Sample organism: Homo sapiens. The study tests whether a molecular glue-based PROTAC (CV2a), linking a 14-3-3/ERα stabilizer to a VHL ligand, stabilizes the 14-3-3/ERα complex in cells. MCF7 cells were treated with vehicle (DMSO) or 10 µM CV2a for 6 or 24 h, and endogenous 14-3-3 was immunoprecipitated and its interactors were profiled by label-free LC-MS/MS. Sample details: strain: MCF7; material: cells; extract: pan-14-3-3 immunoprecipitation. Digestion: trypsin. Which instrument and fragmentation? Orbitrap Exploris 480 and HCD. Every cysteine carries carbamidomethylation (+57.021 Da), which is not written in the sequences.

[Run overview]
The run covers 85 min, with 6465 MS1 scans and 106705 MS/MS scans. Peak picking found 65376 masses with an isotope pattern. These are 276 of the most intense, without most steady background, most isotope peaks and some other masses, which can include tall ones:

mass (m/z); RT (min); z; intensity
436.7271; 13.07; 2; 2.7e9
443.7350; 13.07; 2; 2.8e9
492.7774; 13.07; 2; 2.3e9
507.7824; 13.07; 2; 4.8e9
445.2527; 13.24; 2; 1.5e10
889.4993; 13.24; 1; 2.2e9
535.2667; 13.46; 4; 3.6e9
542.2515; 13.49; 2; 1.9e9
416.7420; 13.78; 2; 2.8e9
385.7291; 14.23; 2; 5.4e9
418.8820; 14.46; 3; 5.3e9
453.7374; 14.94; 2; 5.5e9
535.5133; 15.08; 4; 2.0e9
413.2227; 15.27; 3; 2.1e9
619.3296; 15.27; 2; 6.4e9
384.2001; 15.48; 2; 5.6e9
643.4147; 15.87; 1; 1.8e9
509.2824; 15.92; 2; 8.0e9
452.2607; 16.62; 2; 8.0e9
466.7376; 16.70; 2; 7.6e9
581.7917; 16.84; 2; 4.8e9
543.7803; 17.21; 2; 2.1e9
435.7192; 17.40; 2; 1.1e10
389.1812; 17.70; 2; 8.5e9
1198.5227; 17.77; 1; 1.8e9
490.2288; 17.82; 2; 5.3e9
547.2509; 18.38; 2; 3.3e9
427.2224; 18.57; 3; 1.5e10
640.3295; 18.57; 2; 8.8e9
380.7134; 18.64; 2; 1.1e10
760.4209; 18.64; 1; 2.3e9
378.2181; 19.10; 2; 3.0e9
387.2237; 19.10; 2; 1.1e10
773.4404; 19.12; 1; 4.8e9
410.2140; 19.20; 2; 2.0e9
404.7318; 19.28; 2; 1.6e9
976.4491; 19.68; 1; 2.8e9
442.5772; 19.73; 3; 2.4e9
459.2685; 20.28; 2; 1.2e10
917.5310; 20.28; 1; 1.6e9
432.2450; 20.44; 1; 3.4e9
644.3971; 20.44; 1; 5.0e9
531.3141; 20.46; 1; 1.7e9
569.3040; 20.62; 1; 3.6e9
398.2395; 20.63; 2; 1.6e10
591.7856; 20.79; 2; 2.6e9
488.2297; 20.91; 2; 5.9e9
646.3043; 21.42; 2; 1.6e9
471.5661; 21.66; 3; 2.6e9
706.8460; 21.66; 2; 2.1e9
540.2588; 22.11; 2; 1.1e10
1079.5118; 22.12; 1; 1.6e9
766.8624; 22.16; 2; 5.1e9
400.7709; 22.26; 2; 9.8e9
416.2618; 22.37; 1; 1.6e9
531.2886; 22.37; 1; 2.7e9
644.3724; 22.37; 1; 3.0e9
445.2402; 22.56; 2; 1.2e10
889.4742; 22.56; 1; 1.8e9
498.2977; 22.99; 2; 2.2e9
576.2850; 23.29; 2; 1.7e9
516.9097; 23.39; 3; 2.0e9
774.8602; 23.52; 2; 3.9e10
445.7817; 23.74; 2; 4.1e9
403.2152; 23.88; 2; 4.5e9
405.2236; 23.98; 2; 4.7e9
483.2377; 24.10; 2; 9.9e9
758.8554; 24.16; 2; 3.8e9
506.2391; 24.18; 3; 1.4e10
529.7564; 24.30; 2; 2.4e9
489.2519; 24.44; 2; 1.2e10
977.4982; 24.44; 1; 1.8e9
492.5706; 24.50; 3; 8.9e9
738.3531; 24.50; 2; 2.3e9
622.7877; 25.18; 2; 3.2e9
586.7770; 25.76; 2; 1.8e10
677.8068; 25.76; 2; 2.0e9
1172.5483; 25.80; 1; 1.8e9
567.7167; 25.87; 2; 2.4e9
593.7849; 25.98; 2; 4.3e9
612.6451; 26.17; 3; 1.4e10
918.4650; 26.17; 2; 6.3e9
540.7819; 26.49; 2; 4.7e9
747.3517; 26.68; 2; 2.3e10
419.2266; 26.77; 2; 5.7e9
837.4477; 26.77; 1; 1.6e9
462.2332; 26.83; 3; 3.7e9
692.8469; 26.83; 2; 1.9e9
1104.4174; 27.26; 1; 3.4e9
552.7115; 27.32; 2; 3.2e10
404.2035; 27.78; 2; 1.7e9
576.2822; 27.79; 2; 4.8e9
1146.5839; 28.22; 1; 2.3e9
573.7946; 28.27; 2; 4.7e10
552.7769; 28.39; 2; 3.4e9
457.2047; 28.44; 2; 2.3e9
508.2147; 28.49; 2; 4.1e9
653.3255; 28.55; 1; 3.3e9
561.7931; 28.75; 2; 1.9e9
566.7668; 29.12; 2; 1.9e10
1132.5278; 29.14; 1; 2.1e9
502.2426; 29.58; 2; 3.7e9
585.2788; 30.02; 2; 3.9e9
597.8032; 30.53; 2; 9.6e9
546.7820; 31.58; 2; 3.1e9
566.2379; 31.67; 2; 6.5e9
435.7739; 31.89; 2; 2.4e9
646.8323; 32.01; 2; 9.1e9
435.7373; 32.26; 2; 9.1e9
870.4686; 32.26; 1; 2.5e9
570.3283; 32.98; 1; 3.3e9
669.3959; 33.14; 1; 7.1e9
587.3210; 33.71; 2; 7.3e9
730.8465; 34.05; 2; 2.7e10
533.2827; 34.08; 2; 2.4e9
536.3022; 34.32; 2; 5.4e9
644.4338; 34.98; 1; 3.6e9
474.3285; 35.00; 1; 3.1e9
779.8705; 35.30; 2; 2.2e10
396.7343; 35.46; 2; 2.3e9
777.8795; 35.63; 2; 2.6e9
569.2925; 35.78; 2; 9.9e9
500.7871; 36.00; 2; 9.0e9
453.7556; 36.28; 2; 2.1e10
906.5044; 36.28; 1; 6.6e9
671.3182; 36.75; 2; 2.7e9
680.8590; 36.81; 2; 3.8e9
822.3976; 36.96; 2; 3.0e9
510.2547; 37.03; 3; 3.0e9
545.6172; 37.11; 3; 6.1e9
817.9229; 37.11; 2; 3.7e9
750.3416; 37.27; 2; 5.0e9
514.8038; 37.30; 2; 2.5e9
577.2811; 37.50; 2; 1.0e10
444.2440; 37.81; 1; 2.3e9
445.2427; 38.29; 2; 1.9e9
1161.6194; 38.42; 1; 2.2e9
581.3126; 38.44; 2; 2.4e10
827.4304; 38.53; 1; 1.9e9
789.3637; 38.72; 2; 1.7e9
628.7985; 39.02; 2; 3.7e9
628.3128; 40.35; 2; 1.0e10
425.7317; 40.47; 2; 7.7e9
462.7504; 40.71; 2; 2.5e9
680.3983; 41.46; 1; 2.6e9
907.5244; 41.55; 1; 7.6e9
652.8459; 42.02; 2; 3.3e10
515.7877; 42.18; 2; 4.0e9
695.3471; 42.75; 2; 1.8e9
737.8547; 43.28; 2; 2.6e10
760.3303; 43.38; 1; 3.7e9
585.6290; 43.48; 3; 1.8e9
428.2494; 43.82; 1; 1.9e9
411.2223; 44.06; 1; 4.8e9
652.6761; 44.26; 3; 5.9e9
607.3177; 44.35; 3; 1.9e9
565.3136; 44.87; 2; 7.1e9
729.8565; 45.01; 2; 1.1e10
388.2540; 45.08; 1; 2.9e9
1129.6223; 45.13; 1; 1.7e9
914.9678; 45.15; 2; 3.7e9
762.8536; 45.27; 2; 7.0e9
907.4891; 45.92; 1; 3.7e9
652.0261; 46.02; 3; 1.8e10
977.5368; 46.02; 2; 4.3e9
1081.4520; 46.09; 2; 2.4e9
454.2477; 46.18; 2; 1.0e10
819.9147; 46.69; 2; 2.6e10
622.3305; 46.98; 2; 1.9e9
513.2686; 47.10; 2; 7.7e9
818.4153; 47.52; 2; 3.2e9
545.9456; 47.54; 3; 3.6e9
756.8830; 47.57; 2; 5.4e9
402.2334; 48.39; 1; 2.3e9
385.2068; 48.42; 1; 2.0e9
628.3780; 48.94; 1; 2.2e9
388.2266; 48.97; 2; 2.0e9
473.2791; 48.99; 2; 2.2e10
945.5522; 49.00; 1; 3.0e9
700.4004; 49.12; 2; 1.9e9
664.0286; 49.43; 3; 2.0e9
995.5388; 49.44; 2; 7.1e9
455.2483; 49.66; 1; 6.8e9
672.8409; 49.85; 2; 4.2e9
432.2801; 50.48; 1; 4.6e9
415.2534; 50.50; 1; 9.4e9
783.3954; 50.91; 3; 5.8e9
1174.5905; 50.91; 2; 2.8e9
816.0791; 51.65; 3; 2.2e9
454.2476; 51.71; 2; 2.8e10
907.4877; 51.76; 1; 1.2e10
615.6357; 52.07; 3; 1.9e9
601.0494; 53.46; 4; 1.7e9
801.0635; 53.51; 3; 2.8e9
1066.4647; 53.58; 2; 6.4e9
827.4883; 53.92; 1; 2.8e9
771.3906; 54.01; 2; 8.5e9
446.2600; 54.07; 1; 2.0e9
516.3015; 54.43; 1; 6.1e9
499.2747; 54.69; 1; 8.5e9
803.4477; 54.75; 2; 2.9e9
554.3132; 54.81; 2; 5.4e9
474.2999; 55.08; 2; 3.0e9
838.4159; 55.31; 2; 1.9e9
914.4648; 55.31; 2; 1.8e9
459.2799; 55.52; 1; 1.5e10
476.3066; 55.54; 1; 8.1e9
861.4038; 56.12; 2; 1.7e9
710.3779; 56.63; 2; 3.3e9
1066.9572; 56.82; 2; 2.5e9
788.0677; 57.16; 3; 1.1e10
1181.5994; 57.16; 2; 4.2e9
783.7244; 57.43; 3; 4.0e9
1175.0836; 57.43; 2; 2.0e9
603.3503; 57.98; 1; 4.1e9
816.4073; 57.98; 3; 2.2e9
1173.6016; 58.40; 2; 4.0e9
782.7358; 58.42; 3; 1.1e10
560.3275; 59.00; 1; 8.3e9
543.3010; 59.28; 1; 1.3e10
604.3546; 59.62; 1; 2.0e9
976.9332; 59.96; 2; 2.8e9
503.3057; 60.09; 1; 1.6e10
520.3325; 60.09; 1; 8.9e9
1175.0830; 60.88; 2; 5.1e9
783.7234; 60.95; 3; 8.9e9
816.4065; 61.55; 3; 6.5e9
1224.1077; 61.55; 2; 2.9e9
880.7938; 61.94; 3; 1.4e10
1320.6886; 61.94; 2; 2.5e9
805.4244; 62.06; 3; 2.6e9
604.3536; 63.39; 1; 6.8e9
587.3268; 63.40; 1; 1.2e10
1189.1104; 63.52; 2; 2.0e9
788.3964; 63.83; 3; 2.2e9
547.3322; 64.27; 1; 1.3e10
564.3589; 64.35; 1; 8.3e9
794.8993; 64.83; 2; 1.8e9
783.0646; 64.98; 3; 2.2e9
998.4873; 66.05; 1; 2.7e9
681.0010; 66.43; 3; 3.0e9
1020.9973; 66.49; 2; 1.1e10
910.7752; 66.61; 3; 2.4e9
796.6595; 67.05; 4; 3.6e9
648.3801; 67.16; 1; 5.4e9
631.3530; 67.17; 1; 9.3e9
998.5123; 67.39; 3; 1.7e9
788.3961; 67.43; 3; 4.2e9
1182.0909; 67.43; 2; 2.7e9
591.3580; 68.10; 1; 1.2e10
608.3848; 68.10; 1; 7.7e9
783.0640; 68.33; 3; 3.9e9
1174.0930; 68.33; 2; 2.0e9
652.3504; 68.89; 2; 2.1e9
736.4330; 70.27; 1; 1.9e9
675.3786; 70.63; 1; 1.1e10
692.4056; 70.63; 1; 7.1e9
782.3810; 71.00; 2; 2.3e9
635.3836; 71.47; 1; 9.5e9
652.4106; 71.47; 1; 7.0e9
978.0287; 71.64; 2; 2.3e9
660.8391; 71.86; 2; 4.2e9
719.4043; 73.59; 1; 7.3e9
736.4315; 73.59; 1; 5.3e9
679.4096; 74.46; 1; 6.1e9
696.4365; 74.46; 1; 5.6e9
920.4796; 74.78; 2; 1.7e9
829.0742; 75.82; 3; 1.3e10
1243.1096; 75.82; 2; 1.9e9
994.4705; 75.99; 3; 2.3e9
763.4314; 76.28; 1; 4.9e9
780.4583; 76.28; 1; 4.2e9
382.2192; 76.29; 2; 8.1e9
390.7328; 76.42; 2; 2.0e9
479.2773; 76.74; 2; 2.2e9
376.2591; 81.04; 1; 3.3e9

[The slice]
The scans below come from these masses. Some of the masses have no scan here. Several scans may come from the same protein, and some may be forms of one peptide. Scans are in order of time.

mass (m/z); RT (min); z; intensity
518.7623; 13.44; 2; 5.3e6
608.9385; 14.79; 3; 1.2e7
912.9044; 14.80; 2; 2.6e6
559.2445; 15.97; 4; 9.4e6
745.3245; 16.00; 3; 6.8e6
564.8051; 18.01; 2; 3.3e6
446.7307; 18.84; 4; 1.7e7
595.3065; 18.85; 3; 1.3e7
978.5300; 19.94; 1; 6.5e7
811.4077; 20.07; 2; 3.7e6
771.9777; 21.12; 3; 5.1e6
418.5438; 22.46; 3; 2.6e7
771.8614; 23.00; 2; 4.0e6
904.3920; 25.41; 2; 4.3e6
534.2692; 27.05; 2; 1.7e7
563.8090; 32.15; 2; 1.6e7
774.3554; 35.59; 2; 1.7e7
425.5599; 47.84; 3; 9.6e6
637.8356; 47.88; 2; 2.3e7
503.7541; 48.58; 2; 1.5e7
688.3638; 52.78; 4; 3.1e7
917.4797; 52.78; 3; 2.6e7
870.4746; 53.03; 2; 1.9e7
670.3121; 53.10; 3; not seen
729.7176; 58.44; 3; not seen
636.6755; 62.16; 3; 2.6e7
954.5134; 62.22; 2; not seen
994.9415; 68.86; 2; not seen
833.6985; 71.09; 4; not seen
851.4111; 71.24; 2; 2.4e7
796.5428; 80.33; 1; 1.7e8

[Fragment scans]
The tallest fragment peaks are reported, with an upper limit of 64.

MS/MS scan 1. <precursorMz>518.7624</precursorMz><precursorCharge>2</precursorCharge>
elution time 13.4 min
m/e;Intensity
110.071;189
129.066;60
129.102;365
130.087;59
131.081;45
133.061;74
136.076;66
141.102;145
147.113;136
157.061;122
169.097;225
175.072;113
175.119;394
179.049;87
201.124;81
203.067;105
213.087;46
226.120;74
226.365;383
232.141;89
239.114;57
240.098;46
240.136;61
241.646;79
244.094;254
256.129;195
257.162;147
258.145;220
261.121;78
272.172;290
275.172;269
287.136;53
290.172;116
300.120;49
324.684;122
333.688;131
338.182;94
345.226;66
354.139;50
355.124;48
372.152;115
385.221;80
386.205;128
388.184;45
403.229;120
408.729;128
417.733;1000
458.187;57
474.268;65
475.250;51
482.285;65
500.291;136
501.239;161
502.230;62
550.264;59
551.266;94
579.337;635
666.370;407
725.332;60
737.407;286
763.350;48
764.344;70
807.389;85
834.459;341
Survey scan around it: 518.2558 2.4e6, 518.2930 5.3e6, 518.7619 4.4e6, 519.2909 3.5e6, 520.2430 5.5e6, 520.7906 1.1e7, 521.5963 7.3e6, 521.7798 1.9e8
Proposed sequence: SDPASPHIGR
Assignment confidence: 99%
Annotation: 175.119 is y1 | 232.141 is y2 | 345.226 is y3 | 482.285 is y4 | 579.337 is y5 | 290.172 is y5^2 | 666.370 is y6 | 333.688 is y6^2 | 737.407 is y7 | 834.459 is y8 | 417.733 is y8^2 | 475.250 is y9^2 | 203.067 is b2 | 300.120 is b3 | 458.187 is b5 | 324.684 is y6-H2O^2 | 408.729 is y8-H2O^2 | 175.072 is a2 | 141.102 is internal PA-CO | 169.097 is internal PA | 213.087 is internal DP | 256.129 is internal PAS | 110.071 is imm. H

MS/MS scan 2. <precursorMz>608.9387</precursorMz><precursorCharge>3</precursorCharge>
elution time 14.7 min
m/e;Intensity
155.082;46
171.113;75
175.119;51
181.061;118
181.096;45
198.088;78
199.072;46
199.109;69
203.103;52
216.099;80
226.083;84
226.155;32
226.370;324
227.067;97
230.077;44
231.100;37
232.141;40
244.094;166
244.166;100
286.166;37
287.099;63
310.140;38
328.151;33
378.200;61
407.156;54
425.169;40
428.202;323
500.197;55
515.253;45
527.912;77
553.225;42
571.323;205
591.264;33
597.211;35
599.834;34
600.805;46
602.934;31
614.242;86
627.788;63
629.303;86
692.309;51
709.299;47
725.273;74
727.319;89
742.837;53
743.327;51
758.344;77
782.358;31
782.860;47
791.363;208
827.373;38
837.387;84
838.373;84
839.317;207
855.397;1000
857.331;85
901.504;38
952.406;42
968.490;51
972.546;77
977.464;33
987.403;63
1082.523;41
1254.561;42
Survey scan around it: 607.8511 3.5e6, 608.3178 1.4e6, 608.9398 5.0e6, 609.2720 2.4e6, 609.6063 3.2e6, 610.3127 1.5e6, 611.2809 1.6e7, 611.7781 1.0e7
Proposed sequence: QDPTEGDNLPENHSGSK
Assignment confidence: 99%
Annotation: 378.200 is y4 | 515.253 is y5 | 629.303 is y6 | 758.344 is y7 | 855.397 is y8 | 428.202 is y8^2 | 968.490 is y9 | 1082.523 is y10 | 1254.561 is y12 | 627.788 is y12^2 | 692.309 is y13^2 | 742.837 is y14^2 | 791.363 is y15^2 | 527.912 is y15^3 | 244.094 is b2 | 857.331 is b8 | 837.387 is y8-H2O | 838.373 is y8-NH3 | 782.358 is y15-H2O^2 | 782.860 is y15-NH3^2 | 226.083 is b2-H2O | 227.067 is b2-NH3 | 425.169 is b4-NH3 | 553.225 is b5-H2O | 725.273 is b7-H2O | 839.317 is b8-H2O | 952.406 is b9-H2O | 216.099 is a2 | 602.934 is precursor-H2O^3 | 171.113 is internal PT-CO | 181.096 is internal PT-H2O | 199.109 is internal PT | 203.103 is internal TE-CO | 230.077 is internal DN | 231.100 is internal TE | 287.099 is internal GDN | 310.140 is internal PTE-H2O | 328.151 is internal PTE | 500.197 is internal PTEGD | 614.242 is internal PTEGDN

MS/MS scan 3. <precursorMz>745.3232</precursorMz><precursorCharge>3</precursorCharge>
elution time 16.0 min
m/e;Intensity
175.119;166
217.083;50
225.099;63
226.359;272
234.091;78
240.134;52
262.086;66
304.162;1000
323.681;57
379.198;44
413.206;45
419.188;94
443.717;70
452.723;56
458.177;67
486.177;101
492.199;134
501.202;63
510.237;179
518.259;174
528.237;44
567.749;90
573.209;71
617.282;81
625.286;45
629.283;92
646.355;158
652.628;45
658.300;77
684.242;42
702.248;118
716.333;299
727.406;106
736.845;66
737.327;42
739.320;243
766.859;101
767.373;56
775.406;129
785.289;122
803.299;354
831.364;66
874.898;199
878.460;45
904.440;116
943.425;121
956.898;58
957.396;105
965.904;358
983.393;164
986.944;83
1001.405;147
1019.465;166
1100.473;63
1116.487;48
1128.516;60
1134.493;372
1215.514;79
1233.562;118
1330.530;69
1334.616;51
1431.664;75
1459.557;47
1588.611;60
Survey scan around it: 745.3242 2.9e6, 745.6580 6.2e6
Proposed sequence: CTSHSETPTVDDEEKVDER
Assignment confidence: 99%
Annotation: 175.119 is y1 | 304.162 is y2 | 419.188 is y3 | 518.259 is y4 | 646.355 is y5 | 323.681 is y5^2 | 904.440 is y7 | 452.723 is y7^2 | 1019.465 is y8 | 510.237 is y8^2 | 1134.493 is y9 | 567.749 is y9^2 | 1233.562 is y10 | 617.282 is y10^2 | 1334.616 is y11 | 1431.664 is y12 | 716.333 is y12^2 | 766.859 is y13^2 | 874.898 is y15^2 | 943.425 is y16^2 | 629.283 is y16^3 | 986.944 is y17^2 | 658.300 is y17^3 | 262.086 is b2 | 486.177 is b4 | 573.209 is b5 | 702.248 is b6 | 803.299 is b7 | 1001.405 is b9 | 501.202 is b9^2 | 1100.473 is b10 | 1330.530 is b12 | 1459.557 is b13 | 1588.611 is b14 | 965.904 is b17^2 | 379.198 is y6-H2O^2 | 443.717 is y7-H2O^2 | 1116.487 is y9-H2O | 684.242 is b6-H2O | 785.289 is b7-H2O | 983.393 is b9-H2O | 492.199 is b9-H2O^2 | 956.898 is b17-H2O^2 | 957.396 is b17-NH3^2 | 234.091 is a2 | 739.320 is precursor-H2O^3 | 217.083 is internal SE | 225.099 is internal SH | 413.206 is internal PTVD

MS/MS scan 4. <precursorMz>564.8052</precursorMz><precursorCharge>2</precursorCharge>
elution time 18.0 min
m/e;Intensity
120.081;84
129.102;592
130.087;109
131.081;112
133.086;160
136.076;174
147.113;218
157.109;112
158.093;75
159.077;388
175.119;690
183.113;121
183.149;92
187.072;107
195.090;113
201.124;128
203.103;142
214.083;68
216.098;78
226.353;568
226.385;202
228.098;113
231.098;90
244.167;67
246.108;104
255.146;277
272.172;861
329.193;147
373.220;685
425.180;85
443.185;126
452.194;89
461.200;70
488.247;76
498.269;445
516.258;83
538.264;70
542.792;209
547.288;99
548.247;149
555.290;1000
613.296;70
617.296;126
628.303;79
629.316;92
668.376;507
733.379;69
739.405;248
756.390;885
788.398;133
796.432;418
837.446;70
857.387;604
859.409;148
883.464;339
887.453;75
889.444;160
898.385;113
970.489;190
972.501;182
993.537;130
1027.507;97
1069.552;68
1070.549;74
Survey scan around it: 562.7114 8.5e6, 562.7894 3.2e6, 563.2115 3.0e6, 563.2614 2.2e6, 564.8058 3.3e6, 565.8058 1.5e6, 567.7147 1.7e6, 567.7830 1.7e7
Proposed sequence: RLLEEDTPR
Assignment confidence: 99%
Annotation: 175.119 is y1 | 272.172 is y2 | 373.220 is y3 | 488.247 is y4 | 617.296 is y5 | 972.501 is y8 | 756.390 is b6 | 157.109 is y1-H2O | 158.093 is y1-NH3 | 255.146 is y2-NH3

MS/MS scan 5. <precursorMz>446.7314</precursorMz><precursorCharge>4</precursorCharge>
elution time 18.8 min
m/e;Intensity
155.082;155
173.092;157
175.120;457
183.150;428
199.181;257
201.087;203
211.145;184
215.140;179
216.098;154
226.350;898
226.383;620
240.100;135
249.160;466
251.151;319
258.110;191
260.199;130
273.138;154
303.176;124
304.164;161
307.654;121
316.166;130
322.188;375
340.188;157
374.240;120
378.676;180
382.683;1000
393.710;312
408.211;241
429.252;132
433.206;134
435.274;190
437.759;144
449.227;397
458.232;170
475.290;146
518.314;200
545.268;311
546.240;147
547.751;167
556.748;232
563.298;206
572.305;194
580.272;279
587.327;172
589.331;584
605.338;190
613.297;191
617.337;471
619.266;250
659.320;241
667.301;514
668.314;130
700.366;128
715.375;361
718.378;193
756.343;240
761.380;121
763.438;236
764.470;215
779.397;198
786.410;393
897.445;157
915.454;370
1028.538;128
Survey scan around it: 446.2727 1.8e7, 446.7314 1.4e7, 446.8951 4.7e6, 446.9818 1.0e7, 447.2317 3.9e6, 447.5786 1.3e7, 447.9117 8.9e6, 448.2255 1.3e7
Proposed sequence: IKEQCPLEAGLHSSSK
Assignment confidence: 90%
Annotation: 408.211 is y4 | 545.268 is y5 | 273.138 is y5^2 | 715.375 is y7 | 786.410 is y8 | 393.710 is y8^2 | 915.454 is y9 | 458.232 is y9^2 | 1028.538 is y10 | 563.298 is y11^2 | 659.320 is b5 | 897.445 is y9-H2O | 449.227 is y9-H2O^2 | 240.100 is internal EAG-H2O | 258.110 is internal EAG | 340.188 is internal PLE

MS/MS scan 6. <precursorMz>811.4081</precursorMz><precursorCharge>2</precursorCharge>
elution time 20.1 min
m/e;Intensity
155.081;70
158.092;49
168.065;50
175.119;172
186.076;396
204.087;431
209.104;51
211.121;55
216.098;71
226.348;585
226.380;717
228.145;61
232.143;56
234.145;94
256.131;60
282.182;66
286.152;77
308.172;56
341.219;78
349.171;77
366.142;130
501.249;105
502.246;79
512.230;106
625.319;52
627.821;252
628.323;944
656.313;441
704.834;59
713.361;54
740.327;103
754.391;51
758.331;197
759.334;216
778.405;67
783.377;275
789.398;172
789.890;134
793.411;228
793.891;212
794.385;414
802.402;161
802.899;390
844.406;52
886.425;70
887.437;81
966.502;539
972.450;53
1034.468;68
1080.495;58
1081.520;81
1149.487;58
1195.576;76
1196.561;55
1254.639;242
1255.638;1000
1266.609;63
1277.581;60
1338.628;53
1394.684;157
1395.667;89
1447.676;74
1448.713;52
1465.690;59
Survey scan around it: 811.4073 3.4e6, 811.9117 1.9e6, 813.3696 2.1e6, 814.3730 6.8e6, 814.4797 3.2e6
Proposed sequence: GR(me)GAANDSTQFTVAGR
Assignment confidence: 90%
Annotation: 175.119 is y1 | 232.143 is y2 | 966.502 is y9 | 1081.520 is y10 | 1195.576 is y11 | 1266.609 is y12 | 1394.684 is y14 | 228.145 is b2 | 656.313 is b7 | 844.406 is b9 | 972.450 is b10 | 1447.676 is b15 | 158.092 is y1-NH3 | 286.152 is y3-NH3 | 211.121 is b2-NH3 | 802.402 is precursor-H2O^2 | 802.899 is precursor-NH3^2

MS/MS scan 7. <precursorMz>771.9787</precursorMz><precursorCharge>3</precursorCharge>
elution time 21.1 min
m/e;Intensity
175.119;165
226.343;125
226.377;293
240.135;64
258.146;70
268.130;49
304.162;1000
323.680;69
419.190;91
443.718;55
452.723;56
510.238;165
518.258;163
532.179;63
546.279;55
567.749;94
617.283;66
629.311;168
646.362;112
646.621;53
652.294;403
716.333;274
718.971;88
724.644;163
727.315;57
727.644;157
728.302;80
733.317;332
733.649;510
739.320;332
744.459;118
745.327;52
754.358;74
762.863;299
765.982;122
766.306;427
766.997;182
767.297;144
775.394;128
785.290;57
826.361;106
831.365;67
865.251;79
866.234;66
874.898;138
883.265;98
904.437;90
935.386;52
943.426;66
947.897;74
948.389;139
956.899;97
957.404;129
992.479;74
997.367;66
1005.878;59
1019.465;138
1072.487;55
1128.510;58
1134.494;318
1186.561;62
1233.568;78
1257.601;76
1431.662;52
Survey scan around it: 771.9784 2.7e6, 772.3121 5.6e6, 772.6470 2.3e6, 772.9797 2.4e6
Against scan 3, this peptide measures about 79.97 Da heavier. The peaks in common include scan 3's y9, y9^2, y10, y10^2, y12, y12^2, y15^2 and y16^2. Shifted by that mass, divided by the ion's charge: that scan's b7 to 883.265, b17^2 to 1005.878.
Proposed sequence: CTS(ph)HSETPTVDDEEKVDER
Assignment confidence: 60%
Alternatives: CT(ph)SHSETPTVDDEEKVDER (confidence 40%)
The fragments leave the site open.
Annotation (best match): 175.119 is y1 | 304.162 is y2 | 419.190 is y3 | 518.258 is y4 | 323.680 is y5^2 | 775.394 is y6 | 904.437 is y7 | 452.723 is y7^2 | 1019.465 is y8 | 510.238 is y8^2 | 1134.494 is y9 | 567.749 is y9^2 | 1233.568 is y10 | 617.283 is y10^2 | 1431.662 is y12 | 716.333 is y12^2 | 874.898 is y15^2 | 943.426 is y16^2 | 883.265 is b7 | 1005.878 is b17^2 | 443.718 is y7-H2O^2 | 785.290 is b7-H3PO4 | 865.251 is b7-H2O | 532.179 is b9-H2O^2 | 956.899 is b17-H3PO4^2 | 997.367 is b17-NH3^2 | 739.320 is precursor-H3PO4^3 | 765.982 is precursor-H2O^3 | 766.306 is precursor-NH3^3 | 240.135 is internal EK-H2O | 258.146 is internal EK | 957.404 is b17-H3PO4^2 M+1

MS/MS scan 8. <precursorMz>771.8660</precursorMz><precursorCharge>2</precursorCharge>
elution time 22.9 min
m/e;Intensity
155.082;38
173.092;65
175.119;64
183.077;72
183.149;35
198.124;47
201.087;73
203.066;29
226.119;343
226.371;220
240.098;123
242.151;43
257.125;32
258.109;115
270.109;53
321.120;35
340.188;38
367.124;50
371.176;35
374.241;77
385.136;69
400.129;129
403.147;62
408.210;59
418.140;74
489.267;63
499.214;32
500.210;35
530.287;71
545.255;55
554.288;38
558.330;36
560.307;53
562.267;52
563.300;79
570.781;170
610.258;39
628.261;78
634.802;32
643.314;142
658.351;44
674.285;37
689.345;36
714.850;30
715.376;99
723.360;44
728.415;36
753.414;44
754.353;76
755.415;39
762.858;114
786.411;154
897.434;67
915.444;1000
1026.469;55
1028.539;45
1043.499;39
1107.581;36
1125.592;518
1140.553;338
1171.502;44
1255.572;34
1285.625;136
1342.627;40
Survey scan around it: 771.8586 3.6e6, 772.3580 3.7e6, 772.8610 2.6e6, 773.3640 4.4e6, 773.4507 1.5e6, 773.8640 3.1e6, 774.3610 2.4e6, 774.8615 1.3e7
Relative to scan 5, the neutral mass is about 241.18 Da lighter. Recurring here: that scan's y4, y7, y8, y10 and y11^2. Moved by the same mass: scan 5's b5 to 418.140 (b3 here).
Proposed sequence: EQCPLEAGLHSSSK
Assignment confidence: 99%
Annotation: 408.210 is y4 | 658.351 is y6 | 715.376 is y7 | 786.411 is y8 | 1028.539 is y10 | 1125.592 is y11 | 563.300 is y11^2 | 1285.625 is y12 | 643.314 is y12^2 | 258.109 is b2 | 418.140 is b3 | 1107.581 is y11-H2O | 554.288 is y11-H2O^2 | 634.802 is y12-NH3^2 | 240.098 is b2-H2O | 400.129 is b3-H2O | 762.858 is precursor-H2O^2 | 242.151 is internal AGL | 340.188 is internal PLE | 371.176 is internal CPL
Another precursor seems to contribute: EASDPQPEEADGGLK, 2+, precursor 771.85. Ions: 201.087 is b2 | 374.241 is y4 | 403.147 is b4 | 489.267 is y5 | 560.307 is y6 | 628.261 is b6 | 689.345 is y7 | 915.444 is y9 | 1043.499 is y10 | 1140.553 is y11

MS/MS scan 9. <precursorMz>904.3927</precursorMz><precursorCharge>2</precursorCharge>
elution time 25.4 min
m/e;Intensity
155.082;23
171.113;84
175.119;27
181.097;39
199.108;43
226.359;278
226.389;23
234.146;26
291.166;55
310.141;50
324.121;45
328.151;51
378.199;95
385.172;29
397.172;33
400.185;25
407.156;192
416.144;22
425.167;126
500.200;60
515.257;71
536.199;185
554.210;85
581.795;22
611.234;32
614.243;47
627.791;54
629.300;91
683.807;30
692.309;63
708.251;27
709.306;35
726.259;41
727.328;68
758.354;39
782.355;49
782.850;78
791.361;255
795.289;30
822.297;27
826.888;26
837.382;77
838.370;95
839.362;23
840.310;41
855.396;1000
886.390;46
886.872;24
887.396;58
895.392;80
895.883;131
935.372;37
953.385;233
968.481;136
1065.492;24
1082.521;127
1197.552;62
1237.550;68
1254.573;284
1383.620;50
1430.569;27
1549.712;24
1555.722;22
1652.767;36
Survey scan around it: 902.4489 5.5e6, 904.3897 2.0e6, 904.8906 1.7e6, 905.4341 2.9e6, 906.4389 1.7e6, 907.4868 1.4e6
Compared with scan 2, this peptide measures about 17.02 Da lighter. The peaks in common include that scan's y6, y8, y9, y10, y12, y12^2, y13^2 and y15^2.
Proposed sequence: (pyro)-QDPTEGDNLPENHSGSK
Assignment confidence: 99%
Annotation: 234.146 is y2 | 291.166 is y3 | 378.199 is y4 | 515.257 is y5 | 629.300 is y6 | 855.396 is y8 | 968.481 is y9 | 1082.521 is y10 | 1197.552 is y11 | 1254.573 is y12 | 627.791 is y12^2 | 1383.620 is y13 | 692.309 is y13^2 | 791.361 is y15^2 | 324.121 is b3 | 425.167 is b4 | 554.210 is b5 | 611.234 is b6 | 726.259 is b7 | 953.385 is b9 | 837.382 is y8-H2O | 838.370 is y8-NH3 | 1065.492 is y10-NH3 | 1237.550 is y12-NH3 | 782.355 is y15-H2O^2 | 782.850 is y15-NH3^2 | 407.156 is b4-H2O | 536.199 is b5-H2O | 708.251 is b7-H2O | 822.297 is b8-H2O | 935.372 is b9-H2O | 397.172 is a4 | 895.392 is precursor-H2O^2 | 895.883 is precursor-NH3^2 | 171.113 is internal PT-CO | 181.097 is internal PT-H2O | 199.108 is internal PT | 310.141 is internal PTE-H2O | 328.151 is internal PTE | 385.172 is internal PTEG | 400.185 is internal GDNL | 416.144 is internal EGDN | 500.200 is internal PTEGD | 614.243 is internal PTEGDN

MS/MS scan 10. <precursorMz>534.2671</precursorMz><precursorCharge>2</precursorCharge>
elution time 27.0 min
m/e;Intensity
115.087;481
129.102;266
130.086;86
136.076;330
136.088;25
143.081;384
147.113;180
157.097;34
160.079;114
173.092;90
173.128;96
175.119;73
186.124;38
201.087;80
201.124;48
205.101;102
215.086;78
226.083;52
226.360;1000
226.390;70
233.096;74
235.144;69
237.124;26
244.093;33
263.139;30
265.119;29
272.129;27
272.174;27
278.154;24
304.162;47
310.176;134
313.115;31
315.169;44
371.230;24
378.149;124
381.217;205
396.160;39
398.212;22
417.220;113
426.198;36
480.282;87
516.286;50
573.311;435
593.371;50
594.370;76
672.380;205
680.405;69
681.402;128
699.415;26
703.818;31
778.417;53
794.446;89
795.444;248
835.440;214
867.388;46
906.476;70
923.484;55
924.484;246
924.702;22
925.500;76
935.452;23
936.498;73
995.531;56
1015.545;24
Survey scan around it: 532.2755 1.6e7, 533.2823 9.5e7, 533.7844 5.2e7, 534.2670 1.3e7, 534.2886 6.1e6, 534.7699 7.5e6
Proposed sequence: MTYVGVGANR
Assignment confidence: 99%
Annotation: 175.119 is y1 | 417.220 is y4 | 516.286 is y5 | 573.311 is y6 | 672.380 is y7 | 835.440 is y8 | 936.498 is y9 | 233.096 is b2 | 396.160 is b3 | 215.086 is b2-H2O | 378.149 is b3-H2O | 205.101 is a2 | 136.076 is imm. Y

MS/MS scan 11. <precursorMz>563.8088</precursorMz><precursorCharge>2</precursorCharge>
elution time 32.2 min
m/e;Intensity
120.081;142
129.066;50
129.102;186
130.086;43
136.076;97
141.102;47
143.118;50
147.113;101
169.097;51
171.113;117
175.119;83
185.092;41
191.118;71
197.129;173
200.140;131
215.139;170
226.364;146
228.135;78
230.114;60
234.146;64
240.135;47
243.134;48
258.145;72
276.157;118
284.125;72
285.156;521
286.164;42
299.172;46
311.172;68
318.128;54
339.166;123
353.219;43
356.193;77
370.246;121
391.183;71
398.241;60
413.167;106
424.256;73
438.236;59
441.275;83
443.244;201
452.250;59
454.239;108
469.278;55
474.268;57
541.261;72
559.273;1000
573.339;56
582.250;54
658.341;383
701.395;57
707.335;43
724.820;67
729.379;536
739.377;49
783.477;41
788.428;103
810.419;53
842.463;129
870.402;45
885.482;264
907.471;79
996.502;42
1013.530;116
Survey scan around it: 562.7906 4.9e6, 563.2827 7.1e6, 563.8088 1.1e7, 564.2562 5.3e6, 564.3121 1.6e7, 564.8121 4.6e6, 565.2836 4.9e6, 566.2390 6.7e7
Proposed sequence: LGNLAVPADEK
Assignment confidence: 99%
Annotation: 147.113 is y1 | 276.157 is y2 | 391.183 is y3 | 559.273 is y5 | 658.341 is y6 | 729.379 is y7 | 842.463 is y8 | 1013.530 is y10 | 171.113 is b2 | 285.156 is b3 | 398.241 is b4 | 469.278 is b5 | 129.102 is y1-H2O | 130.086 is y1-NH3 | 258.145 is y2-H2O | 541.261 is y5-H2O | 996.502 is y10-NH3 | 452.250 is b5-NH3 | 143.118 is a2 | 370.246 is a4 | 141.102 is internal PA-CO | 169.097 is internal PA | 197.129 is internal VP | 200.140 is internal NL-CO | 228.135 is internal NL | 284.125 is internal PAD | 299.172 is internal NLA | 356.193 is internal GNLA | 413.167 is internal PADE

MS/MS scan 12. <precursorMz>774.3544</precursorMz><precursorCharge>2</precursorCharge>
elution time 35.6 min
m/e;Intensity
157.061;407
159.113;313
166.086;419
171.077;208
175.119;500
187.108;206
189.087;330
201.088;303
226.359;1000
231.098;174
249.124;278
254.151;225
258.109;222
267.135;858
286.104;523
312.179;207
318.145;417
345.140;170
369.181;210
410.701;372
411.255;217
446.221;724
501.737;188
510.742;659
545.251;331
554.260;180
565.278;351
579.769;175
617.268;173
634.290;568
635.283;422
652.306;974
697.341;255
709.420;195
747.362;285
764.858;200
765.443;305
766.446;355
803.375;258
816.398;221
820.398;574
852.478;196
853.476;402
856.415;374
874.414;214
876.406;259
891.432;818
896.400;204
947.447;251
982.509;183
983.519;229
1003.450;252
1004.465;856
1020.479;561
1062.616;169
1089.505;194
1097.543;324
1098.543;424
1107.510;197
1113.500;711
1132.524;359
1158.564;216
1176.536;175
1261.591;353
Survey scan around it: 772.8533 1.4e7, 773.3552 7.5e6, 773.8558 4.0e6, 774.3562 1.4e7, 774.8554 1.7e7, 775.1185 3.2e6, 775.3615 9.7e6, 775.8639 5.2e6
Proposed sequence: QAHDLSPAAESSSTF
Assignment confidence: 99%
Annotation: 166.086 is y1 | 267.135 is y2 | 896.400 is y9 | 565.278 is b5 | 652.306 is b6 | 820.398 is b8 | 410.701 is b8^2 | 891.432 is b9 | 446.221 is b9^2 | 1020.479 is b10 | 510.742 is b10^2 | 1107.510 is b11 | 554.260 is b11^2 | 249.124 is y2-H2O | 634.290 is b6-H2O | 635.283 is b6-NH3 | 803.375 is b8-NH3 | 874.414 is b9-NH3 | 1003.450 is b10-NH3 | 501.737 is b10-H2O^2 | 1089.505 is b11-H2O | 545.251 is b11-H2O^2 | 1176.536 is b12-H2O | 171.077 is internal ST-H2O | 189.087 is internal ST | 201.088 is internal AE | 369.181 is internal PAAE

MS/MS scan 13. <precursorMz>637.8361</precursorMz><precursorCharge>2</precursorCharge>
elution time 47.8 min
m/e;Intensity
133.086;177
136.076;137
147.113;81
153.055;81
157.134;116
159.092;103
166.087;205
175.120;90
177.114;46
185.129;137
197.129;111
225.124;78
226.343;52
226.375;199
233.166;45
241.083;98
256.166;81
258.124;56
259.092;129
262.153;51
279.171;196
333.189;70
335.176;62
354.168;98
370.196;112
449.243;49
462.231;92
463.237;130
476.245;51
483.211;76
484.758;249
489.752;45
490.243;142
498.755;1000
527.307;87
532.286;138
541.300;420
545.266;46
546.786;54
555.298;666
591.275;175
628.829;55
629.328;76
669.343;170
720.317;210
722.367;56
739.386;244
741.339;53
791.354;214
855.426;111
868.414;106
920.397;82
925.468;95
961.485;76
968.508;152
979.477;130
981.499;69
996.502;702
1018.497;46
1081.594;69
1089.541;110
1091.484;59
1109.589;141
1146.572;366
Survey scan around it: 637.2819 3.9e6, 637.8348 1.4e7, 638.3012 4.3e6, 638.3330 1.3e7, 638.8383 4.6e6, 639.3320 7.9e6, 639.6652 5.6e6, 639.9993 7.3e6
Proposed sequence: KGQGRPDWAIF
Assignment confidence: 99%
Annotation: 166.087 is y1 | 279.171 is y2 | 961.485 is y8 | 1089.541 is y9 | 1146.572 is y10 | 527.307 is b5 | 739.386 is b7 | 370.196 is b7^2 | 925.468 is b8 | 463.237 is b8^2 | 996.502 is b9 | 498.755 is b9^2 | 1109.589 is b10 | 555.298 is b10^2 | 979.477 is b9-NH3 | 489.752 is b9-H2O^2 | 490.243 is b9-NH3^2 | 546.786 is b10-NH3^2 | 968.508 is a9 | 1081.594 is a10 | 628.829 is precursor-H2O^2 | 629.328 is precursor-NH3^2 | 157.134 is internal AI-CO | 185.129 is internal AI | 258.124 is internal WA | 159.092 is imm. W

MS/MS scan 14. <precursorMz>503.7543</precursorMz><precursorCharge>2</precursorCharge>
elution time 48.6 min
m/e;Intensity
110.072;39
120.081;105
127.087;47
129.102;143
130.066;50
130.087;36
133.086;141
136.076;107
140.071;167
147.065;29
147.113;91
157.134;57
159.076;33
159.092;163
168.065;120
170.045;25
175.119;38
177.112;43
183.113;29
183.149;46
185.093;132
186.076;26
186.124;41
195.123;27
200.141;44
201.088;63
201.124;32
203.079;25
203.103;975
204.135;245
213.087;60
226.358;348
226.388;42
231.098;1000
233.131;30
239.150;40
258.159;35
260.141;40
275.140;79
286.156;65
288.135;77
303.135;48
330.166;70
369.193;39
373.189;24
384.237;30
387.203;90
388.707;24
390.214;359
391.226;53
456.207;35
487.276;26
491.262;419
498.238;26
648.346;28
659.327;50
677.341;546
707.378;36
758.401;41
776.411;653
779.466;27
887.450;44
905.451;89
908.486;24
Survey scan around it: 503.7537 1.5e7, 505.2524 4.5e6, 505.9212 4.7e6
Proposed sequence: TEVWTWGK
Assignment confidence: 99%
Annotation: 147.113 is y1 | 204.135 is y2 | 390.214 is y3 | 491.262 is y4 | 677.341 is y5 | 776.411 is y6 | 388.707 is y6^2 | 905.451 is y7 | 231.098 is b2 | 330.166 is b3 | 129.102 is y1-H2O | 130.087 is y1-NH3 | 186.124 is y2-H2O | 373.189 is y3-NH3 | 659.327 is y5-H2O | 758.401 is y6-H2O | 887.450 is y7-H2O | 213.087 is b2-H2O | 498.238 is b4-H2O | 203.103 is a2 | 258.159 is internal VW-CO | 260.141 is internal WT-CO | 286.156 is internal VW | 288.135 is internal WT | 369.193 is internal VWT-H2O | 387.203 is internal VWT | 159.092 is imm. W

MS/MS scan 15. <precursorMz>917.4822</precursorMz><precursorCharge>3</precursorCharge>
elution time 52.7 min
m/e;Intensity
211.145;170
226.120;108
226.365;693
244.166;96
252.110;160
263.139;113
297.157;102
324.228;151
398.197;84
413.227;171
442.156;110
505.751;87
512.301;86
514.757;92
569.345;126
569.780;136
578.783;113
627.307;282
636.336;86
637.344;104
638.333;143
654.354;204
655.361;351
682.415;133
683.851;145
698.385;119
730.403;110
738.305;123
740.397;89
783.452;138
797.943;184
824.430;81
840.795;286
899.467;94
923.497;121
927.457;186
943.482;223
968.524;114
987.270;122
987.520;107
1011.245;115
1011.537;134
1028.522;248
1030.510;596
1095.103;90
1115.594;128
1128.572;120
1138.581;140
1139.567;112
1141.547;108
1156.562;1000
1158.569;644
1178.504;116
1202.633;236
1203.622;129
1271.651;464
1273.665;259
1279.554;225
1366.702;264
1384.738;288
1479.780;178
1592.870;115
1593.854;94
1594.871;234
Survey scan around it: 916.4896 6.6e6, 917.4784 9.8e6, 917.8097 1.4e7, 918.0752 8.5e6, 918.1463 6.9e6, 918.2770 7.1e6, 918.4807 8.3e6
Proposed sequence: RLEGIENDTQPILLQSCTGLVTHR
Assignment confidence: 99%
Annotation: 413.227 is y3 | 512.301 is y4 | 783.452 is y7 | 943.482 is y8 | 1030.510 is y9 | 1158.569 is y10 | 1271.651 is y11 | 636.336 is y11^2 | 1384.738 is y12 | 1594.871 is y14 | 797.943 is y14^2 | 569.345 is b5 | 698.385 is b6 | 927.457 is b8 | 514.757 is b9^2 | 1156.562 is b10 | 578.783 is b10^2 | 627.307 is b11^2 | 1366.702 is b12 | 683.851 is b12^2 | 1479.780 is b13 | 740.397 is b13^2 | 1592.870 is b14 | 1141.547 is y10-NH3 | 1139.567 is y20-NH3^2 | 505.751 is b9-H2O^2 | 569.780 is b10-H2O^2 | 899.467 is a8 | 1128.572 is a10 | 211.145 is internal PI | 226.120 is internal QP | 324.228 is internal PIL

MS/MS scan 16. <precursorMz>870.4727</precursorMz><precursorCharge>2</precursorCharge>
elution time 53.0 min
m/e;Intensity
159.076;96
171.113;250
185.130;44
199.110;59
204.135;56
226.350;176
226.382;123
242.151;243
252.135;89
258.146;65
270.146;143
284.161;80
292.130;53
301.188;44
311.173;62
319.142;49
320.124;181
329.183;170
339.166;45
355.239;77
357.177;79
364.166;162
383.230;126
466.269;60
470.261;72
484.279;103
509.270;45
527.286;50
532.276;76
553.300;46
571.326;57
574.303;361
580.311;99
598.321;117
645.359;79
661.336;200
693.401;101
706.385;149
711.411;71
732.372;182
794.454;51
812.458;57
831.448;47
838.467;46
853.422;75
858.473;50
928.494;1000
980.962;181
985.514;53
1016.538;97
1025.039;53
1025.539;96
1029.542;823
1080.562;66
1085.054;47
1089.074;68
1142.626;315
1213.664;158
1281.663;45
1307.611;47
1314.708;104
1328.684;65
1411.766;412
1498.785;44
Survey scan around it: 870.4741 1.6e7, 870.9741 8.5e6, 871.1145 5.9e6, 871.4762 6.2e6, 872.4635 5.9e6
Proposed sequence: GLASPTAITPVASPICGK
Assignment confidence: 99%
Annotation: 204.135 is y2 | 364.166 is y3 | 574.303 is y5 | 661.336 is y6 | 732.372 is y7 | 831.448 is y8 | 928.494 is y9 | 1029.542 is y10 | 1142.626 is y11 | 1213.664 is y12 | 1314.708 is y13 | 1411.766 is y14 | 706.385 is y14^2 | 1498.785 is y15 | 171.113 is b2 | 242.151 is b3 | 329.183 is b4 | 527.286 is b6 | 598.321 is b7 | 711.411 is b8 | 812.458 is b9 | 311.173 is b4-H2O | 509.270 is b6-H2O | 580.311 is b7-H2O | 693.401 is b8-H2O | 301.188 is a4 | 159.076 is internal AS | 185.130 is internal LA | 199.110 is internal PT | 252.135 is internal PTA-H2O | 258.146 is internal VAS | 270.146 is internal PTA | 357.177 is internal ASPT | 383.230 is internal PTAI | 484.279 is internal PTAIT

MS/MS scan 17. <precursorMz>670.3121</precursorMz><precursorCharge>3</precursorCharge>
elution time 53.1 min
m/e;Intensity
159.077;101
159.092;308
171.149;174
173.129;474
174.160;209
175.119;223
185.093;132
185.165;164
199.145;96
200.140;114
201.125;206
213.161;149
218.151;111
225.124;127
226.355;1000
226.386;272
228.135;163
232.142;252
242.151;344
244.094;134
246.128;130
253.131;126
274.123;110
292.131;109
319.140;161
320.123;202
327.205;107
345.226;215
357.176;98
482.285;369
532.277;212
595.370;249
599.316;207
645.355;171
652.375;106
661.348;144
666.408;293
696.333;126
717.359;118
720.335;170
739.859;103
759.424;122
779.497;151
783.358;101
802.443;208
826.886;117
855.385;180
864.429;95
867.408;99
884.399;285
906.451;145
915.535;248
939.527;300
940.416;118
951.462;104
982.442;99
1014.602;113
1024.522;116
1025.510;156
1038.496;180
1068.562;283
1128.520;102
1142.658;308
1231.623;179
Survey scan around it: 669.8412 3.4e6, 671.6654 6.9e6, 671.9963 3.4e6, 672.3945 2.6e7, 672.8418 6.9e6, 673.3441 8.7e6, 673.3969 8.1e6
Proposed sequence: LQDSSSCYECLALHLGR
Assignment confidence: 99%
Annotation: 175.119 is y1 | 232.142 is y2 | 345.226 is y3 | 482.285 is y4 | 595.370 is y5 | 666.408 is y6 | 779.497 is y7 | 939.527 is y8 | 1068.562 is y9 | 1231.623 is y10 | 696.333 is y11^2 | 739.859 is y12^2 | 783.358 is y13^2 | 826.886 is y14^2 | 884.399 is y15^2 | 242.151 is b2 | 357.176 is b3 | 225.124 is b2-NH3

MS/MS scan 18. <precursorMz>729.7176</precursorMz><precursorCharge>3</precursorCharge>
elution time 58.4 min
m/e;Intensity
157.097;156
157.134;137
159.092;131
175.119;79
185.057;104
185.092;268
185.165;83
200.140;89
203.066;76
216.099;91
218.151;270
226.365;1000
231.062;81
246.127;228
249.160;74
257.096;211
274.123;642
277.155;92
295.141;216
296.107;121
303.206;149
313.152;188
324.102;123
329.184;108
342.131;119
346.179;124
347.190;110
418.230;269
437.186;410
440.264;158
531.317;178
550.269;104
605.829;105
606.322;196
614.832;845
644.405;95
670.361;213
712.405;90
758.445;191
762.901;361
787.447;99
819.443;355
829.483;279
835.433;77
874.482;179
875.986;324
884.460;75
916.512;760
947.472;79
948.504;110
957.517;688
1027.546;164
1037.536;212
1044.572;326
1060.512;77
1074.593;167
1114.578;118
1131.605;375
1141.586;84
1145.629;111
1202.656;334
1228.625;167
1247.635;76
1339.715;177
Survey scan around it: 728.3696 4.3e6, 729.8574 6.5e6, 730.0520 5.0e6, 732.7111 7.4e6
Proposed sequence: LCYLIGQHGASLSSFLHGVK
Assignment confidence: 99%
Annotation: 303.206 is y3 | 440.264 is y4 | 787.447 is y7 | 874.482 is y8 | 1074.593 is y10 | 1145.629 is y11 | 1202.656 is y12 | 1339.715 is y13 | 670.361 is y13^2 | 762.901 is y15^2 | 819.443 is y16^2 | 875.986 is y17^2 | 957.517 is y18^2 | 1037.536 is y19^2 | 274.123 is b2 | 437.186 is b3 | 550.269 is b4 | 948.504 is y18-H2O^2 | 246.127 is a2 | 216.099 is internal GAS | 329.184 is internal GASL

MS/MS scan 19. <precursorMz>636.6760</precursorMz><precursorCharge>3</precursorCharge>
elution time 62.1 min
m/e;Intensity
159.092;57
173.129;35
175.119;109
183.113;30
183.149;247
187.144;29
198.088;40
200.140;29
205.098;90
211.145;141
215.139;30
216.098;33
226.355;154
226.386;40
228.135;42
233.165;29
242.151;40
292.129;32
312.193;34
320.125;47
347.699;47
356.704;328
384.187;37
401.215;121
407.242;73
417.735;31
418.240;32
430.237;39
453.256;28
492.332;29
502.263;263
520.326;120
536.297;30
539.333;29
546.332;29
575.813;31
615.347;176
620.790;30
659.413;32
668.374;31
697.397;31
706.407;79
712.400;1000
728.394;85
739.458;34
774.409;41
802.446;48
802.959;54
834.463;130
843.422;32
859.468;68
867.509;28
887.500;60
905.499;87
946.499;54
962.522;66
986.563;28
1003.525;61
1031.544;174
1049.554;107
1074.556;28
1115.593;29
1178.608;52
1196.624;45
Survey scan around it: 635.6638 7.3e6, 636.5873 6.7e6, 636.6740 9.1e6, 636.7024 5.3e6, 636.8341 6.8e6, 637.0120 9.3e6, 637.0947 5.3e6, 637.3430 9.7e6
Proposed sequence: GLVHIWQAGSFPITPER
Assignment confidence: 99%
Annotation: 175.119 is y1 | 401.215 is y3 | 502.263 is y4 | 615.347 is y5 | 712.400 is y6 | 356.704 is y6^2 | 859.468 is y7 | 430.237 is y7^2 | 946.499 is y8 | 1003.525 is y9 | 1074.556 is y10 | 407.242 is b4 | 520.326 is b5 | 706.407 is b6 | 834.463 is b7 | 417.735 is b7^2 | 905.499 is b8 | 453.256 is b8^2 | 962.522 is b9 | 1049.554 is b10 | 1196.624 is b11 | 384.187 is y3-NH3 | 347.699 is y6-H2O^2 | 1031.544 is b10-H2O | 1178.608 is b11-H2O | 492.332 is a5 | 183.149 is internal PI-CO | 187.144 is internal IT-CO | 198.088 is internal AGS-H2O | 211.145 is internal PI | 215.139 is internal IT | 216.098 is internal AGS | 292.129 is internal GSF | 312.193 is internal PIT | 536.297 is internal VHIW | 159.092 is imm. W | 418.240 is b7^2 M+1

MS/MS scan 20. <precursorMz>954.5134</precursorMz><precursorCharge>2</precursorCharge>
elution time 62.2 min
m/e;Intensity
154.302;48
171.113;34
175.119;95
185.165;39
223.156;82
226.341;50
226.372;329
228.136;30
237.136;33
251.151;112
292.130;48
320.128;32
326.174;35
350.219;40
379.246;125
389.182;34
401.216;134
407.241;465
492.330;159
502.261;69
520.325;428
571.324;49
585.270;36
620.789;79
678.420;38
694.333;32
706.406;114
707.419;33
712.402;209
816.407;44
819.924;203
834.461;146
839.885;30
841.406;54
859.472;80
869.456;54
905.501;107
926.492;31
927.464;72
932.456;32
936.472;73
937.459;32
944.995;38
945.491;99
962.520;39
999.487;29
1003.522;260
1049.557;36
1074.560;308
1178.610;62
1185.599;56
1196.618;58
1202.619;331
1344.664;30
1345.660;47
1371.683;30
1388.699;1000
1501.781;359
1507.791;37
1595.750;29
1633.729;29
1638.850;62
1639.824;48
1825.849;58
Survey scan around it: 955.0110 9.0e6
Same neutral mass as scan 19, at another charge and at about the same time. The peaks in common include scan 19's b11, y1, y3, y4, y6, y7, y9 and y10.
Proposed sequence: GLVHIWQAGSFPITPER
Assignment confidence: 99%
Annotation: 175.119 is y1 | 401.216 is y3 | 502.261 is y4 | 712.402 is y6 | 859.472 is y7 | 1003.522 is y9 | 1074.560 is y10 | 1202.619 is y11 | 1388.699 is y12 | 1501.781 is y13 | 1638.850 is y14 | 819.924 is y14^2 | 869.456 is y15^2 | 171.113 is b2 | 407.241 is b4 | 520.325 is b5 | 706.406 is b6 | 834.461 is b7 | 905.501 is b8 | 962.520 is b9 | 1049.557 is b10 | 1196.618 is b11 | 1507.791 is b14 | 1185.599 is y11-NH3 | 1371.683 is y12-NH3 | 1178.610 is b11-H2O | 379.246 is a4 | 492.330 is a5 | 945.491 is precursor-H2O^2 | 223.156 is internal HI-CO | 237.136 is internal VH | 251.151 is internal HI | 292.130 is internal GSF | 350.219 is internal LVH | 389.182 is internal GSFP

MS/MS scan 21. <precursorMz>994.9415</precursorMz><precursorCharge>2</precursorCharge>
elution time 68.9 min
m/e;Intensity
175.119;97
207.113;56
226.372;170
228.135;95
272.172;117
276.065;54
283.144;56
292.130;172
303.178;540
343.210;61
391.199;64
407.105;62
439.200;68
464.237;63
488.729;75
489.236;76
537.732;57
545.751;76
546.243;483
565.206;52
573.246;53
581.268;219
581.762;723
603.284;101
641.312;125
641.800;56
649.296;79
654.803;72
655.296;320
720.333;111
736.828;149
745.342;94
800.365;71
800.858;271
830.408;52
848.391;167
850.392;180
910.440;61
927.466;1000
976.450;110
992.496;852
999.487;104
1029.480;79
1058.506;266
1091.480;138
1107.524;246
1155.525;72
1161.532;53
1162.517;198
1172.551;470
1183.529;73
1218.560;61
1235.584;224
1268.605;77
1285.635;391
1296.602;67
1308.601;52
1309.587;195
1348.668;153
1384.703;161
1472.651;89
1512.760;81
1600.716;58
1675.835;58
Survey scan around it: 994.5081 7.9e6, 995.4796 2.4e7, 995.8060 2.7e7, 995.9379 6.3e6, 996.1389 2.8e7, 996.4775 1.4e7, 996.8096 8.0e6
Proposed sequence: AYDCMLQDPGSFNFAPR
Assignment confidence: 90%
Annotation: 175.119 is y1 | 272.172 is y2 | 343.210 is y3 | 992.496 is y9 | 1107.524 is y10 | 1235.584 is y11 | 1348.668 is y12 | 545.751 is y10-NH3^2 | 1218.560 is y11-NH3 | 207.113 is a2

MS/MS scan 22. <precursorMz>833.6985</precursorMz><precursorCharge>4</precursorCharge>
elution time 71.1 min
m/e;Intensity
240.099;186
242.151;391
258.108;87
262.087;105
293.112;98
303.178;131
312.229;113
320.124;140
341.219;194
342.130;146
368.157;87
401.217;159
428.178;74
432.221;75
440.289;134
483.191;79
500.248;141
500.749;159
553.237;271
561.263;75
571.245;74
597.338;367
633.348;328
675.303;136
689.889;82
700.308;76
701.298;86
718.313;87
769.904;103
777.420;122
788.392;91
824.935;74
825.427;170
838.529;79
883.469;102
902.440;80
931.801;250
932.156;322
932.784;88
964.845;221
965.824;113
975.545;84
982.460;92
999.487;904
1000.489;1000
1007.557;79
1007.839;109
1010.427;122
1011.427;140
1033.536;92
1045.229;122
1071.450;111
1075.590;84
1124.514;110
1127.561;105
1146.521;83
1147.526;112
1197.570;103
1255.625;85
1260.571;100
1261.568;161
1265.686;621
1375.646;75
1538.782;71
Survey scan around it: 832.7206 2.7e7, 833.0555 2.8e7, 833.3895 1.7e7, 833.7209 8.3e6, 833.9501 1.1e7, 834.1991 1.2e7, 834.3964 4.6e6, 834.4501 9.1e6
Proposed sequence: VVLQVACGAFHSLALVQCLPSQDLKPVPER
Assignment confidence: 90%
Annotation: 401.217 is y3 | 597.338 is y5 | 838.529 is y7 | 1265.686 is y11 | 633.348 is y11^2 | 689.889 is y12^2 | 769.904 is y13^2 | 883.469 is y15^2 | 975.545 is y17^2 | 1075.590 is y19^2 | 931.801 is y25^3 | 964.845 is y26^3 | 1045.229 is y28^3 | 312.229 is b3 | 440.289 is b4 | 825.427 is y14-NH3^2 | 341.219 is internal VLQ | 428.178 is internal PSQD
Another precursor seems to contribute: EQQNAFYEILNM(ox)PNLNEEQR, 3+, precursor 832.72. Ions: 258.108 is b2 | 303.178 is y2 | 432.221 is y3 | 561.263 is y4 | 571.245 is b5 | 675.303 is y5 | 718.313 is b6 | 788.392 is y6 | 902.440 is y7 | 999.487 is y8 | 1010.427 is b8 | 1146.521 is y9 | 1260.571 is y10

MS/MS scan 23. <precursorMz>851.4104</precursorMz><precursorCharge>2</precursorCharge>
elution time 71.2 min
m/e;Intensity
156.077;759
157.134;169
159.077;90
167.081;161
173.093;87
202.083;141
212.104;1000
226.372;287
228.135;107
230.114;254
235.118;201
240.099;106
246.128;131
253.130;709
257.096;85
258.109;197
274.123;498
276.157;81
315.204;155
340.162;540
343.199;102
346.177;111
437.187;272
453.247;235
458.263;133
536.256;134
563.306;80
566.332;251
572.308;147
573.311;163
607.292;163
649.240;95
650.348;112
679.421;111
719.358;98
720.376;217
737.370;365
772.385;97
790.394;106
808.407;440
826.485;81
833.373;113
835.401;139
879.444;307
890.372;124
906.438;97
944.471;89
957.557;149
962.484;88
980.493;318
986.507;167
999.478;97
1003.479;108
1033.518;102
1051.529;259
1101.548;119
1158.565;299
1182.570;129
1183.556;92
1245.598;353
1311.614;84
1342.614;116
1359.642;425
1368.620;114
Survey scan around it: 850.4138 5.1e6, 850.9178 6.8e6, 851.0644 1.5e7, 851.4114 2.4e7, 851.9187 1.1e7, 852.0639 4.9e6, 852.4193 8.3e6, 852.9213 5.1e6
Proposed sequence: ASALNSGDCFLLLSPH
Assignment confidence: 90%
Annotation: 156.077 is y1 | 253.130 is y2 | 340.162 is y3 | 453.247 is y4 | 566.332 is y5 | 679.421 is y6 | 826.485 is y7 | 986.507 is y8 | 1101.548 is y9 | 1158.565 is y10 | 1245.598 is y11 | 1359.642 is y12 | 772.385 is y14^2 | 159.077 is b2 | 230.114 is b3 | 343.199 is b4 | 235.118 is y2-H2O | 1342.614 is y12-NH3 | 212.104 is b3-H2O | 315.204 is a4 | 202.083 is internal NS | 228.135 is internal LN

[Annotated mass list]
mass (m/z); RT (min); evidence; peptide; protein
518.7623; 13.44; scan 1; SDPASPHIGR; SVIL
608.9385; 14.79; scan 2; QDPTEGDNLPENHSGSK; ALS2
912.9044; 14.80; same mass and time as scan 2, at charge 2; QDPTEGDNLPENHSGSK; ALS2
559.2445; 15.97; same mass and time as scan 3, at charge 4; CTSHSETPTVDDEEKVDER; SVIL
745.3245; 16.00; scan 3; CTSHSETPTVDDEEKVDER; SVIL
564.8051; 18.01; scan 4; RLLEEDTPR; SVIL
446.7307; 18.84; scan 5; IKEQCPLEAGLHSSSK; SVIL
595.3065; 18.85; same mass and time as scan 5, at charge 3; IKEQCPLEAGLHSSSK; SVIL
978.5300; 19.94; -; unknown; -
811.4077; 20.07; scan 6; GR(me)GAANDSTQFTVAGR; SVIL
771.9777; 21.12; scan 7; CTS(ph)HSETPTVDDEEKVDER (site uncertain); SVIL
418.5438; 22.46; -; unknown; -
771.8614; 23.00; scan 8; EQCPLEAGLHSSSK; SVIL
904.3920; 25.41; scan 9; (pyro)-QDPTEGDNLPENHSGSK; ALS2
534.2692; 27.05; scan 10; MTYVGVGANR; ALS2
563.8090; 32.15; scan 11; LGNLAVPADEK; ALS2
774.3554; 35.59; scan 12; QAHDLSPAAESSSTF; SVIL
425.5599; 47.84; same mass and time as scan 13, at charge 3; KGQGRPDWAIF; SVIL
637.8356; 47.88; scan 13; KGQGRPDWAIF; SVIL
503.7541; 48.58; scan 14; TEVWTWGK; ALS2
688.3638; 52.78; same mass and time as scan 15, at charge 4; RLEGIENDTQPILLQSCTGLVTHR; SVIL
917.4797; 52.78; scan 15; RLEGIENDTQPILLQSCTGLVTHR; SVIL
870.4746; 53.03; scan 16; GLASPTAITPVASPICGK; SVIL
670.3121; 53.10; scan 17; LQDSSSCYECLALHLGR; ALS2
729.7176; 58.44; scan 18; LCYLIGQHGASLSSFLHGVK; ALS2
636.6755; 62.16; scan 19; GLVHIWQAGSFPITPER; ALS2
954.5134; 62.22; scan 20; GLVHIWQAGSFPITPER; ALS2
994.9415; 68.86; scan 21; AYDCMLQDPGSFNFAPR; SVIL
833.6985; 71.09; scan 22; VVLQVACGAFHSLALVQCLPSQDLKPVPER; ALS2
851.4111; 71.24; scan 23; ASALNSGDCFLLLSPH; SVIL
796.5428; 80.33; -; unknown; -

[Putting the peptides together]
- Scans 1, 3, 4, 5, 6, 7, 8, 12, 13, 15, 16, 21 and 23: 12 peptides of Supervillin (SVIL, O95425). These scans cover residues 10-41, 46-55, 216-230, 671-689, 1202-1217, 1222-1239, 1463-1478, 1653-1663, 1945-1960 and 1986-2002 of its 2214 residues.
- Scans 2, 9, 10, 11, 14, 17, 18, 19, 20 and 22: 8 peptides of Alsin (ALS2, Q96Q42). These scans cover residues 18-34, 202-231, 526-533, 641-657, 745-764, 868-884, 1282-1292 and 1396-1405 of its 1657 residues.